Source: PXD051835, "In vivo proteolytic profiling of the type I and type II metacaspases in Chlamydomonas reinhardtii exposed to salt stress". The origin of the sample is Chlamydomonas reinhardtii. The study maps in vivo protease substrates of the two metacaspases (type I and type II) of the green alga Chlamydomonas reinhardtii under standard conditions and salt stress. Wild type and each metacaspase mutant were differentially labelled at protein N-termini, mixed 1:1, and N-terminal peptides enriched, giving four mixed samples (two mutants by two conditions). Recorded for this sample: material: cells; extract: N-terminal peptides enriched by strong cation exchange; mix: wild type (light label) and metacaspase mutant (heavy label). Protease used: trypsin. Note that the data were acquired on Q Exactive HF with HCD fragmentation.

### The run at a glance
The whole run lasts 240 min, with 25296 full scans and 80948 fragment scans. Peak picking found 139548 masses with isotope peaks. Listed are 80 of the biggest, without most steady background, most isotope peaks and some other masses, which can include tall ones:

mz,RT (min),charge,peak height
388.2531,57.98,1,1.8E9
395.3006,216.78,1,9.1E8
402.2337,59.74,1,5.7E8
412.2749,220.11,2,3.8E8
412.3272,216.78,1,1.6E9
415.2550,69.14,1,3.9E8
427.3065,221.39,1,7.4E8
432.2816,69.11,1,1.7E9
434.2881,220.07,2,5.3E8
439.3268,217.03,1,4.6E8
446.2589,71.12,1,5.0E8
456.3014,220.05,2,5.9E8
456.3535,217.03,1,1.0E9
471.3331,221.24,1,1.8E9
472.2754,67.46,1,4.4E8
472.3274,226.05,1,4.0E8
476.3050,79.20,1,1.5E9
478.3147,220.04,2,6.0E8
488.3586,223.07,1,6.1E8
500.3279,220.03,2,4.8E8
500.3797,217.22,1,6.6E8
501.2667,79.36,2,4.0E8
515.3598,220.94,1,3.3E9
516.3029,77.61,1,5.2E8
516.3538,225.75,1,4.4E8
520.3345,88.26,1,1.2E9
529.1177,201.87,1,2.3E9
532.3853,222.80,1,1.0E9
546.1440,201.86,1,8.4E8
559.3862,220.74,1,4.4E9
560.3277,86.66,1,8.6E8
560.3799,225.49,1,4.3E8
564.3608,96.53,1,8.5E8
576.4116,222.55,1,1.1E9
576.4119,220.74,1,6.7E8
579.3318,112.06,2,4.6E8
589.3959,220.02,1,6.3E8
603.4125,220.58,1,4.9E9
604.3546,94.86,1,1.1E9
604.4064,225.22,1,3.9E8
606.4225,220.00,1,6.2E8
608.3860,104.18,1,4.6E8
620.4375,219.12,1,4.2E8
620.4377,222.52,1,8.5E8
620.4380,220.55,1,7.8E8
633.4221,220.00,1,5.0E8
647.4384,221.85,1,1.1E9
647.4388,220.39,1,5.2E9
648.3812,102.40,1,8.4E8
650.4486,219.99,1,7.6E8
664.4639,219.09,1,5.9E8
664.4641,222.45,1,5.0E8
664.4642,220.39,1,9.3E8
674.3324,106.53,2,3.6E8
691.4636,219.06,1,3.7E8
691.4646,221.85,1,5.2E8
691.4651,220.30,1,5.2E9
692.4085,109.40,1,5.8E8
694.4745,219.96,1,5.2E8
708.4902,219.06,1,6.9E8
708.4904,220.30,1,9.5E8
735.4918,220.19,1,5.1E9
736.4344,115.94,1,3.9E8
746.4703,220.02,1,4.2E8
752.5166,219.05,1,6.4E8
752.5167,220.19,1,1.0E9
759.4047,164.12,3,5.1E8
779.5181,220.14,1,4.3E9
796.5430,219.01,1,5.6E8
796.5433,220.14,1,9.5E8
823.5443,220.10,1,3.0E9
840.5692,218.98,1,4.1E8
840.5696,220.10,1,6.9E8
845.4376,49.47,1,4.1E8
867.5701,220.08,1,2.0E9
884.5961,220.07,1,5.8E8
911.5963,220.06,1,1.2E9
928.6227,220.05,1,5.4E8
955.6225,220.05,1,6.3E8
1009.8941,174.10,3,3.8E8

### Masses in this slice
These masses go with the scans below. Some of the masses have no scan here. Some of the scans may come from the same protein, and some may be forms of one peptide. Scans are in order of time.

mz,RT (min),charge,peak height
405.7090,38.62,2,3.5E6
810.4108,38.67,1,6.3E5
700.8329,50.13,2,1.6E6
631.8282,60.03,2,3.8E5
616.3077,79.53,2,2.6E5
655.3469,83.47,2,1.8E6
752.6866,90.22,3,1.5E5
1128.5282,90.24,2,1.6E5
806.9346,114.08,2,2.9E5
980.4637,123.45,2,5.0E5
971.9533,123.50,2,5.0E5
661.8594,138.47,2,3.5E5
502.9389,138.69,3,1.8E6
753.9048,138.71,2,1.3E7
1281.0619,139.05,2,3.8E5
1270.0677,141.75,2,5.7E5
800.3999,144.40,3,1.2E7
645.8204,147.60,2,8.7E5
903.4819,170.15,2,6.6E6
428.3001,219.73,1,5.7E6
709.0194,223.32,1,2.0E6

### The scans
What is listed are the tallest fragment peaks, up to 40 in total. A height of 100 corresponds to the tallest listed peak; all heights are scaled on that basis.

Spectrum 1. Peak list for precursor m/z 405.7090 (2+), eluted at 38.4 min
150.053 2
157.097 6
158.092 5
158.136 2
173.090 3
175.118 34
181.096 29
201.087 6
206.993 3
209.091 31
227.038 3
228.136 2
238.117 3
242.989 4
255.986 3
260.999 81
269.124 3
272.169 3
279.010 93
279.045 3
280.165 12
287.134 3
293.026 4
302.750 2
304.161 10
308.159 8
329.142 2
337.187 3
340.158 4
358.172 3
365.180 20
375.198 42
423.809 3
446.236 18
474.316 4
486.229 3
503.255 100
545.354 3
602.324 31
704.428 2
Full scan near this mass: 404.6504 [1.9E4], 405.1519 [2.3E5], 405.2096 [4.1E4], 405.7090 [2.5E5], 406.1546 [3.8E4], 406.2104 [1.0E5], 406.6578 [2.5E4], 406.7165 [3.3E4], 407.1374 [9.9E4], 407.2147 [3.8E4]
Proposed peptides:
- (-17.03)-QPVGAAER, probability 0.99
Interpreted peaks:
mz,ion
503.255,y(5)
375.198,y(3)
175.118,y(1)
602.324,y(6)
209.091,b(2)
181.096,a(2)
365.180,b(4)
446.236,y(4)
280.165,a(3)
304.161,y(2)
308.159,b(3)
201.087,int AE
157.097,int VG
158.092,y(1)-17
287.134,y(2)-17
486.229,y(5)-17
358.172,y(3)-17
337.187,a(4)
173.090,int AE-28
329.142,int GAAE
228.136,int VGA

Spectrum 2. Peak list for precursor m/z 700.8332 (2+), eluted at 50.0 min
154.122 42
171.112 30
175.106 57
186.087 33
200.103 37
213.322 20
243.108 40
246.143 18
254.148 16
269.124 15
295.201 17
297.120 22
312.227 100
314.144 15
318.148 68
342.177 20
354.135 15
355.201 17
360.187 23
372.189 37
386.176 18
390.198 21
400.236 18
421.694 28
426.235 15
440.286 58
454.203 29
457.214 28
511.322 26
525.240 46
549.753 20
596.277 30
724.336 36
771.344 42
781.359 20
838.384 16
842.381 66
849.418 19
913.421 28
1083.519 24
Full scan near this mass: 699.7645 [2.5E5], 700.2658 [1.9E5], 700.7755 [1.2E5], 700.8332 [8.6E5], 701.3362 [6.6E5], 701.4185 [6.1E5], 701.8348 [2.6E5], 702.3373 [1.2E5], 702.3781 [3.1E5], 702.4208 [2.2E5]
Proposed peptides:
- VAM(+15.99)PGGGGGAAAQGGAGV, probability 0.90
Interpreted peaks:
mz,ion
318.148,b(3)
842.381,b(11)
175.106,y(2)
771.344,b(10)
243.108,int QGG
200.103,int GAA
186.087,int GGA
171.112,b(2)
913.421,b(12)
1083.519,y(15)
360.187,y(5)
342.177,int AAAQ
849.418,b(12)-64
246.143,y(3)
254.148,b(3)-64
314.144,int AQGG
269.124,int PGGG

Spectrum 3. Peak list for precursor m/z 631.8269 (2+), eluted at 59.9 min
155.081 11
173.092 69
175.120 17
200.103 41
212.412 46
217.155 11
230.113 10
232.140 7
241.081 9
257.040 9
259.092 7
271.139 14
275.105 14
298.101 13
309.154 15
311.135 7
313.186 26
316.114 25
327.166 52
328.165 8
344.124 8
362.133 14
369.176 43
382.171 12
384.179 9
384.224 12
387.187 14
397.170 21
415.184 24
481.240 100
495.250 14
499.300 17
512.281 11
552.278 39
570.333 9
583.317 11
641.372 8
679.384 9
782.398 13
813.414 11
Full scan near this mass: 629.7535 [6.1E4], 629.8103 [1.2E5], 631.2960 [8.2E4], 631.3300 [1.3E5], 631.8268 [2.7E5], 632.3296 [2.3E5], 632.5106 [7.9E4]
Proposed peptides:
- AQLAQAQAPGPGPG, probability 0.99
Interpreted peaks:
mz,ion
481.240,y(6)
173.092,y(2)
327.166,y(4)
200.103,b(2)
552.278,y(7)
313.186,b(3)
309.154,y(4)-18
271.139,int AQA
384.224,b(4)
583.317,b(6)
155.081,y(2)-18
512.281,b(5)
230.113,y(3)

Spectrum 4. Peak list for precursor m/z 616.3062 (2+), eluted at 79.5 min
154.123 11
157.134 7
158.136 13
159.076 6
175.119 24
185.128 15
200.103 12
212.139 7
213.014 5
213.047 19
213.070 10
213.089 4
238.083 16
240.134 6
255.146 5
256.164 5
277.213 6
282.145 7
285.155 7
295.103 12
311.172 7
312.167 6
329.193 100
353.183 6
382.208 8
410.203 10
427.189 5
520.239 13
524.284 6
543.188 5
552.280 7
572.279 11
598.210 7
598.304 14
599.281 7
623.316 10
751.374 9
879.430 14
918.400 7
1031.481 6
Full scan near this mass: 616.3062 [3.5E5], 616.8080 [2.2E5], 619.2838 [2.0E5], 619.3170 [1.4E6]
Proposed peptides:
- (-17.03)-QAVAGAQAVYDR, probability 0.99
Interpreted peaks:
mz,ion
175.119,y(1)
879.430,y(8)
623.316,y(5)
410.203,b(5)
751.374,y(6)
382.208,a(5)
282.145,b(3)
552.280,y(4)
353.183,b(4)

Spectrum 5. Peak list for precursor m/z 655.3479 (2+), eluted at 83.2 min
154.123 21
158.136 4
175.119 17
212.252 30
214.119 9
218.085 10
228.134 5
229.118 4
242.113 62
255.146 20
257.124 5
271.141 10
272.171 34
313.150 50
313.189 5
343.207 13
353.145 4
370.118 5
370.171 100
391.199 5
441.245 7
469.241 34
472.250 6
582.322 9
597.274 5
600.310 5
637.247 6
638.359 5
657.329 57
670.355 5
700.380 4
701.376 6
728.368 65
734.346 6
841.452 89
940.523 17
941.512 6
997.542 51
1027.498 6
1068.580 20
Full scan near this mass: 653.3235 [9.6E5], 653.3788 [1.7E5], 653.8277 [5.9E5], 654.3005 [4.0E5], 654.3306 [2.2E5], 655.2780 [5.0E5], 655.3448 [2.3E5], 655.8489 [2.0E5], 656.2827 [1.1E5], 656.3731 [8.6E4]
Proposed peptides:
- (+42.01)-AQAGVLAGQEAPR, probability 0.99
Interpreted peaks:
mz,ion
370.171,b(4)
841.452,y(8)
728.368,y(7)
242.113,b(2)
657.329,y(6)
997.542,y(10)
313.150,b(3)
469.241,b(5)
272.171,y(2)
1068.580,y(11)
255.146,y(2)-17
940.523,y(9)
175.119,y(1)
343.207,y(3)
582.322,b(6)
214.119,a(2)
441.245,a(5)
472.250,y(4)
600.310,y(5)
257.124,int QAG
228.134,int AGV
353.145,b(4)-17

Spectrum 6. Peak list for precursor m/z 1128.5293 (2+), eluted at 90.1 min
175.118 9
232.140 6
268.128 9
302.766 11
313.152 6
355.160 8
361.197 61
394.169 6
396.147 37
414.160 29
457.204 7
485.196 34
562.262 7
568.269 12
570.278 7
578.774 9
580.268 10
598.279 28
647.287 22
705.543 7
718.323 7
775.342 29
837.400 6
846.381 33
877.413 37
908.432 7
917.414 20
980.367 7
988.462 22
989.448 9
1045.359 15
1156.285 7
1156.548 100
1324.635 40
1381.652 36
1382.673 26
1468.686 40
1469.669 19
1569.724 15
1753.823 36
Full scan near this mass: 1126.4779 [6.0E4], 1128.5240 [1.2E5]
Proposed peptides:
- QTGSGAPSTSGPAPAAAAGAGGGDWR picked at isotope +1, probability 0.90
- Q(+0.98)TGSGAPSTSGPAPAAAAGAGGGDWR, probability 0.10
The 1 Da shift has two readings: isotope or deamidation.
Interpreted peaks (top candidate):
mz,ion
1156.548,y(13)
361.197,y(2)
1324.635,y(15)
1468.686,y(17)
877.413,y(20)^2
1381.652,y(16)
1753.823,y(20)
485.196,b(6)-17
846.381,y(9)
414.160,b(5)-17
775.342,y(8)
988.462,y(11)
647.287,y(6)
917.414,y(10)
1569.724,y(18)
175.118,y(1)
578.774,y(13)^2
718.323,y(7)
313.152,int SGAP

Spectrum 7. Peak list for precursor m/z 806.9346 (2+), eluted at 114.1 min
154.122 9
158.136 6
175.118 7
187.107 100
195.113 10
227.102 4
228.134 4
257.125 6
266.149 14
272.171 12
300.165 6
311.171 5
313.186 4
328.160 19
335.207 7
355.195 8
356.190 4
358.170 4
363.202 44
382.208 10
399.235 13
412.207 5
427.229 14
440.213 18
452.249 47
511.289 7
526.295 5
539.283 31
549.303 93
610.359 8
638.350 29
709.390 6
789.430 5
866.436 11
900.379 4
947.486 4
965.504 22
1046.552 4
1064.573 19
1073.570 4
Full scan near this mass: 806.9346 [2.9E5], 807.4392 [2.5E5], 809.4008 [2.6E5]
Proposed peptides:
- AGAGAVPEGGVVVPPPAPA, probability 0.99
Interpreted peaks:
mz,ion
187.107,y(2)
549.303,y(6)
452.249,y(5)
363.202,int PPPA
539.283,int PEGGVV
965.504,b(12)
1064.573,b(13)
328.160,b(5)
440.213,int PEGGV
427.229,b(6)
266.149,int PPA
399.235,a(6)
866.436,b(11)
195.113,int PP
355.195,y(4)
300.165,a(5)
257.125,b(4)
228.134,int GAV
227.102,int PE
313.186,int GGVV
947.486,b(12)-18
1046.552,b(13)-18

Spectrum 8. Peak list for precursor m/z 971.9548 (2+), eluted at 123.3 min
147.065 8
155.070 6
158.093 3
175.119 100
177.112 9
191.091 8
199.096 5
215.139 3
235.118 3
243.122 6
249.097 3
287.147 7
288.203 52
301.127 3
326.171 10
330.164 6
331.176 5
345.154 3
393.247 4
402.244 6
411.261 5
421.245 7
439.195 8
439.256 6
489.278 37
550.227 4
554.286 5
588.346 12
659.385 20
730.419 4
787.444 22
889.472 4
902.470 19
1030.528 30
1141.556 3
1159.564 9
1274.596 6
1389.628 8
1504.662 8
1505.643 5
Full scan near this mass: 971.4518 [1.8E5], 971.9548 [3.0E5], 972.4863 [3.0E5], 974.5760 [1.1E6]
Proposed peptides:
- (-17.03)-QLTLDDDEGADGAAVSNIR, probability 0.99
Interpreted peaks:
mz,ion
175.119,y(1)
288.203,y(2)
489.278,y(4)
1030.528,y(11)
787.444,y(8)
659.385,y(6)
902.470,y(9)
588.346,y(5)
326.171,b(3)
1159.564,y(12)
1389.628,y(14)
1504.662,y(15)
421.245,b(4)-18
1274.596,y(13)
330.164,int TLD
402.244,y(3)
439.256,b(4)
411.261,a(4)
554.286,b(5)
730.419,y(7)
1141.556,y(12)-18
215.139,int LT
158.093,y(1)-17

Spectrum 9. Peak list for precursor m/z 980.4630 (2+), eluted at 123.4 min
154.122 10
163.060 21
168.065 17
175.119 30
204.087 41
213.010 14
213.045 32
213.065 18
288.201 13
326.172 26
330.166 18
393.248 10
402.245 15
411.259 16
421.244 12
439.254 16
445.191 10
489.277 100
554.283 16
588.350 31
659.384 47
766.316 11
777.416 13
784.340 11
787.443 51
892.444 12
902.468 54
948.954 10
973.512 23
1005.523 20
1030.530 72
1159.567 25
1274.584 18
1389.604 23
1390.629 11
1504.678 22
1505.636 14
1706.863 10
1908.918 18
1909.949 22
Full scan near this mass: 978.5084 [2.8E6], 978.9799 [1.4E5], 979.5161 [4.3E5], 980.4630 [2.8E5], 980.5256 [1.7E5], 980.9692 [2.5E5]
Against scan 8, this peptide measures about 17.02 Da heavier. The peaks in common include that scan's y(6), y(8), y(9), y(11), y(12), y(13), y(14) and y(15).
Proposed peptides:
- QLTLDDDEGADGAAVSNIR, probability 0.99
Interpreted peaks:
mz,ion
489.277,y(4)
1030.530,y(11)
902.468,y(9)
787.443,y(8)
659.384,y(6)
588.350,y(5)
175.119,y(1)
326.172,b(3)-17
1159.567,y(12)
1389.604,y(14)
973.512,y(10)
1504.678,y(15)
1274.584,y(13)
330.166,int TLD
439.254,b(4)-17
554.283,b(5)-17
402.245,y(3)
288.201,y(2)
784.340,b(7)-17
445.191,int TLDD

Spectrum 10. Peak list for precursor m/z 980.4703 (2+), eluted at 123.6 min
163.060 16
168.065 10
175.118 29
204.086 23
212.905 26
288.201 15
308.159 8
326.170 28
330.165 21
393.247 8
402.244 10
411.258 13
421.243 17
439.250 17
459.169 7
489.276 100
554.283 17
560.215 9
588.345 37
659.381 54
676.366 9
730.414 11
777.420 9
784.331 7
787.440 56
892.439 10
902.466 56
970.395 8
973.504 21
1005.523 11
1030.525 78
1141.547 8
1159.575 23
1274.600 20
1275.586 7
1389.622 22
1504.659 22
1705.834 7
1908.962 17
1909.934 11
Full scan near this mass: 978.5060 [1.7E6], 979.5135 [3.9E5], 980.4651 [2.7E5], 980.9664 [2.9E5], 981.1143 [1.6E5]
The same precursor as scan 9 and at about the same time. The peaks in common include scan 9's y(8), y(9), y(10), y(11), y(12), y(13), y(14) and y(15).
Proposed peptides:
- QLTLDDDEGADGAAVSNIR, probability 0.99
Interpreted peaks:
mz,ion
489.276,y(4)
1030.525,y(11)
902.466,y(9)
787.440,y(8)
659.381,y(6)
588.345,y(5)
175.118,y(1)
326.170,b(3)-17
1159.575,y(12)
1504.659,y(15)
1389.622,y(14)
330.165,int TLD
973.504,y(10)
1274.600,y(13)
439.250,b(4)-17
554.283,b(5)-17
288.201,y(2)
730.414,y(7)
402.244,y(3)
970.395,b(9)-17
1141.547,y(12)-18
459.169,int LDDD
784.331,b(7)-17

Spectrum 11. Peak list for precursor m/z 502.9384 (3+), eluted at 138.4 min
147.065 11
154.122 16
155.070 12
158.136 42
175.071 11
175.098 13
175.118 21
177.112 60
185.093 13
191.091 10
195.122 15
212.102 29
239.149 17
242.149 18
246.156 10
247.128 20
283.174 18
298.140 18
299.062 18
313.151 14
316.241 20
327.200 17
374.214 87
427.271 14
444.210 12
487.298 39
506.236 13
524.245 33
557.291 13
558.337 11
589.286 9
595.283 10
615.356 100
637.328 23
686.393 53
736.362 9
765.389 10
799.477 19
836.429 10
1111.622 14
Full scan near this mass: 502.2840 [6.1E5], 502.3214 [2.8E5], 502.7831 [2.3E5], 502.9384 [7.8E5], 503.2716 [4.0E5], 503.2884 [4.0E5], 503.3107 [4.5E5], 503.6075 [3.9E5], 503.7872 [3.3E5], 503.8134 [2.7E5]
Proposed peptides:
- (+42.01)-AAPNPSQLAGALGAAR, probability 0.99
Interpreted peaks:
mz,ion
615.356,y(7)
374.214,y(4)
686.393,y(8)
487.298,y(5)
524.245,int PNPSQ
212.102,int PN
637.328,int PNPSQL
175.118,y(1)
799.477,y(9)
242.149,int QL
1111.622,y(12)
313.151,int PSQ
185.093,b(2)
558.337,y(6)
246.156,y(2)

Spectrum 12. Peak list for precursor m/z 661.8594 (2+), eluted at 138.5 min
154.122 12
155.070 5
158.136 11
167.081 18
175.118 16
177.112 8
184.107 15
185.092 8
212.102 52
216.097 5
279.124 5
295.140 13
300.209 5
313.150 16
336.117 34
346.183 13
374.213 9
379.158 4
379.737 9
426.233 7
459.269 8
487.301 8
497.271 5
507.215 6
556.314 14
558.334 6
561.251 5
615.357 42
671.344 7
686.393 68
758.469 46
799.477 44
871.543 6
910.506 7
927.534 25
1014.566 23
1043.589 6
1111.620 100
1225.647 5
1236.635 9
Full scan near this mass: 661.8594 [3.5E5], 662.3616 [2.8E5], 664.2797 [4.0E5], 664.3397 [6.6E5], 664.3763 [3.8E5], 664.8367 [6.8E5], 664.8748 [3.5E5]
Compared with scan 11, this peptide measures about 184.09 Da lighter. Shared peaks include that scan's y(1), y(4), y(5), y(6), y(7), y(8), y(9) and y(12).
Proposed peptides:
- PNPSQLAGALGAAR, probability 0.99
Interpreted peaks:
mz,ion
1111.620,y(12)
686.393,y(8)
212.102,b(2)
799.477,y(9)
615.357,y(7)
927.534,y(10)
1014.566,y(11)
167.081,int PS-18
313.150,int PSQ
175.118,y(1)
184.107,a(2)
556.314,y(12)^2
295.140,int PSQ-18
374.213,y(4)
487.301,y(5)
185.092,int PS
910.506,y(10)-17
426.233,int PSQL
507.215,b(5)-17
558.334,y(6)
216.097,int SQ
497.271,int PSQLA
379.158,b(4)-17

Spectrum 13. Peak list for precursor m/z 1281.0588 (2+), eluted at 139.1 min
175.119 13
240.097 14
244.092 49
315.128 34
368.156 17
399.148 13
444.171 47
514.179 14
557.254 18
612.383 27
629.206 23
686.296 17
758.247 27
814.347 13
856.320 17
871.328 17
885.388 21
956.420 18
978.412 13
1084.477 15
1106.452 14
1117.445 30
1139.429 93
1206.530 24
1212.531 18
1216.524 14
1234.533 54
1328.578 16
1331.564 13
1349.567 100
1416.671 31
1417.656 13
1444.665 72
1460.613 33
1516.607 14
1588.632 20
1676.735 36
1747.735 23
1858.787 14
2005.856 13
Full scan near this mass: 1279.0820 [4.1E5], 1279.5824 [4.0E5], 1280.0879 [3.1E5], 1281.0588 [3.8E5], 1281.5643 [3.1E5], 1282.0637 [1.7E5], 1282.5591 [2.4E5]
Proposed peptides:
- NEAELEQAAQQPLPADDDDELLD plus a sodium ion in place of a proton (+21.982 Da), site not determined, probability 0.90
Interpreted peaks:
mz,ion
1349.567,y(12)
1139.429,y(10)
244.092,b(2)
444.171,b(4)
1676.735,y(15)
315.128,b(3)
1460.613,y(13)-17
1747.735,y(16)
885.388,b(8)
1588.632,y(14)-17
557.254,b(5)
1212.531,b(11)
956.420,b(9)
856.320,y(7)
686.296,b(6)
1084.477,b(10)
514.179,int PADDD
1858.787,y(17)-17
814.347,b(7)
1331.564,y(12)-18
399.148,int PADD

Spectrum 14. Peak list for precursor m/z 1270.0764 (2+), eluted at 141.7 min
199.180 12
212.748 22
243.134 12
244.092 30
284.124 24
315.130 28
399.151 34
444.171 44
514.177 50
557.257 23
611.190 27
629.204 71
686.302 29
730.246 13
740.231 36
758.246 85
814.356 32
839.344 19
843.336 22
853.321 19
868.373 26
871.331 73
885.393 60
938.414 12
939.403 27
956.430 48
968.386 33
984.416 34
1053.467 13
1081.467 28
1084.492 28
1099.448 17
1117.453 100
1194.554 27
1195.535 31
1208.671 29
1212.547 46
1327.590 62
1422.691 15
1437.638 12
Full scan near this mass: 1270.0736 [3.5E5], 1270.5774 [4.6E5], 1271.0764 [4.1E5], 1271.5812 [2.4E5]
Relative to scan 13, this peptide measures about 21.96 Da lighter. Shared peaks include scan 13's b(4), b(5), b(6), b(7), b(8), b(9), b(10) and b(11). Moved by the same mass: that scan's y(10) to 1117.453, y(12) to 1327.590.
Proposed peptides:
- NEAELEQAAQQPLPADDDDELLD, probability 0.99
Interpreted peaks:
mz,ion
1117.453,y(10)
629.204,int PADDDD
1327.590,y(12)
885.393,b(8)
514.177,int PADDD
956.430,b(9)
1212.547,b(11)
444.171,b(4)
399.151,int PADD
814.356,b(7)
244.092,b(2)
686.302,b(6)
315.130,b(3)
1084.492,b(10)
939.403,b(9)-17
868.373,b(8)-17
284.124,int PAD
557.257,b(5)
1099.448,y(10)-18
1422.691,b(13)
1437.638,y(13)-18
243.134,int EL
938.414,b(9)-18

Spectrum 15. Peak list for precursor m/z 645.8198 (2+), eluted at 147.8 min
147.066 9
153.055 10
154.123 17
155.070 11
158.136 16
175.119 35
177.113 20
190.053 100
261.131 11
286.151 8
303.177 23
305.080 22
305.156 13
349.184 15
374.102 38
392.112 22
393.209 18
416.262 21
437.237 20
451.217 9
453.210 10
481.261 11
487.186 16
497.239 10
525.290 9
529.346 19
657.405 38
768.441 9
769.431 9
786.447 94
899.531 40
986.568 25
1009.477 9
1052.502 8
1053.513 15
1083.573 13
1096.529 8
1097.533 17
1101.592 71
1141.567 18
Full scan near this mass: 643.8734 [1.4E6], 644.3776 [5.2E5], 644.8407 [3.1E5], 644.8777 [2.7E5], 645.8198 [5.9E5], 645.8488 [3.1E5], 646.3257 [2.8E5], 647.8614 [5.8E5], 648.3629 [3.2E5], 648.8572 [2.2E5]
Proposed peptides:
- (+42.01)-M(+15.99)DSIEQLLQR, probability 0.99
Interpreted peaks:
mz,ion
190.053,b(1)
786.447,y(6)
1101.592,y(9)
899.531,y(7)
374.102,b(3)-18
657.405,y(5)
175.119,y(1)
986.568,y(8)
303.177,y(2)
392.112,b(3)
305.080,b(2)
416.262,y(3)
529.346,y(4)
487.186,b(4)-18
1083.573,y(9)-18
768.441,y(6)-18
286.151,y(2)-17

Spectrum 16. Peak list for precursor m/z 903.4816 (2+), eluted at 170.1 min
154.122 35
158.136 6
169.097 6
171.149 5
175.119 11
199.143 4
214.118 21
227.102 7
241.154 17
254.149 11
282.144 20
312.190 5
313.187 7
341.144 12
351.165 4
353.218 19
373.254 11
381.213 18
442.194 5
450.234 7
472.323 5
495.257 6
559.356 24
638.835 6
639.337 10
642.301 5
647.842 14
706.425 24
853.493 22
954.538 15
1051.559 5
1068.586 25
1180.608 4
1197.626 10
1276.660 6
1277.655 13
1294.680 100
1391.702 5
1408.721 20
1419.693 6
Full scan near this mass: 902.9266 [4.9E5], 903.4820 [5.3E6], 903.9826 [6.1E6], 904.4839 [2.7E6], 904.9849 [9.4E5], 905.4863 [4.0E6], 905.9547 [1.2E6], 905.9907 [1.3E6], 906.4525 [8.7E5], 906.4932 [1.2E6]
Proposed peptides:
- QAVVNPENTFFSVK(+70.04)R, probability 0.90
Interpreted peaks:
mz,ion
1294.680,y(10)
1068.586,y(8)
559.356,y(4)
706.425,y(5)
853.493,y(6)
214.118,int VN
282.144,b(3)-17
1408.721,y(11)
381.213,b(4)-17
954.538,y(7)
647.842,y(10)^2
1277.655,y(10)-17
341.144,int NPE
373.254,y(2)
175.119,y(1)
1197.626,y(9)
313.187,int VVN
227.102,int PE
495.257,b(5)-17
638.835,y(10)-18^2
1276.660,y(10)-18
1051.559,y(8)-17
472.323,y(3)
171.149,int VV-28
442.194,int PENT
1391.702,y(11)-17
1180.608,y(9)-17
199.143,int VV

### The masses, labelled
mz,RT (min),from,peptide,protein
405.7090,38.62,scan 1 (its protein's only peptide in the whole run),(-17.03)-QPVGAAER,Uncharacterized protein (A0A2K3CZ18) (rests on one peptide)
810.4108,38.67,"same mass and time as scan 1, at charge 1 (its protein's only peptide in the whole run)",(-17.03)-QPVGAAER,Uncharacterized protein (A0A2K3CZ18) (rests on one peptide)
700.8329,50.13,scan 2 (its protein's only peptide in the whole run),VAM(+15.99)PGGGGGAAAQGGAGV,VASt domain-containing protein (A0A2K3CT59) (rests on one peptide)
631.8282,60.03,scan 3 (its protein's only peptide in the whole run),AQLAQAQAPGPGPG,Uncharacterized protein (A0A2K3CXH9) (rests on one peptide)
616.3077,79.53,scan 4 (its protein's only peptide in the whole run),(-17.03)-QAVAGAQAVYDR,Uncharacterized protein (A0A2K3CW04) (rests on one peptide)
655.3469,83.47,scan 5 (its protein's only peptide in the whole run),(+42.01)-AQAGVLAGQEAPR,Structural maintenance of chromosomes protein (A0A2K3D1W3) (rests on one peptide)
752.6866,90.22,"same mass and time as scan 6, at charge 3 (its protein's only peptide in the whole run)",QTGSGAPSTSGPAPAAAAGAGGGDWR picked at isotope +1,Peptidylprolyl isomerase (A0A2K3DBL2) (rests on one peptide)
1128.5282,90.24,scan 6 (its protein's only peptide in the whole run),QTGSGAPSTSGPAPAAAAGAGGGDWR picked at isotope +1,Peptidylprolyl isomerase (A0A2K3DBL2) (rests on one peptide)
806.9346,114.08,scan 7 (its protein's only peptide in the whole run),AGAGAVPEGGVVVPPPAPA,J domain-containing protein (A0A2K3D5I1) (rests on one peptide)
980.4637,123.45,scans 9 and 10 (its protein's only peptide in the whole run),QLTLDDDEGADGAAVSNIR,Peptidylprolyl isomerase (A0A2K3DBL2) (rests on one peptide)
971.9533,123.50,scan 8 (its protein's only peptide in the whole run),(-17.03)-QLTLDDDEGADGAAVSNIR,Peptidylprolyl isomerase (A0A2K3DBL2) (rests on one peptide)
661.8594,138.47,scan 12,PNPSQLAGALGAAR,Prohibitin (A8I8V6)
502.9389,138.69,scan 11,(+42.01)-AAPNPSQLAGALGAAR,Prohibitin (A8I8V6)
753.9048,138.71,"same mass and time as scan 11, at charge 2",(+42.01)-AAPNPSQLAGALGAAR,Prohibitin (A8I8V6)
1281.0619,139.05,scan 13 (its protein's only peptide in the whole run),NEAELEQAAQQPLPADDDDELLD with a sodium ion in place of a proton (+21.982 Da) (unlocalised),GTP-binding nuclear protein (A8IRX5) (rests on one peptide)
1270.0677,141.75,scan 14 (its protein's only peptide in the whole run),NEAELEQAAQQPLPADDDDELLD,GTP-binding nuclear protein (A8IRX5) (rests on one peptide)
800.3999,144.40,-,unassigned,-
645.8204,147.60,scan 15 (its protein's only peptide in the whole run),(+42.01)-M(+15.99)DSIEQLLQR,Uncharacterized protein (A0A2K3DGB3) (rests on one peptide)
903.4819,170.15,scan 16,QAVVNPENTFFSVK(+70.04)R,Uncharacterized protein (A8HYV3)
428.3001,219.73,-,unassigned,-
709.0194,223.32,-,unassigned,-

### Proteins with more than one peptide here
- Scans 6, 8, 9 and 10: 2 peptides of Peptidylprolyl isomerase (CHLRE_10g457000v5, A0A2K3DBL2). These scans cover residues 178-196 and 262-287 of its 683 residues.
- Scans 11 and 12: 2 peptides of Prohibitin (CHLRE_02g088000v5, A8I8V6). These scans cover residues 2-17 of its 307 residues.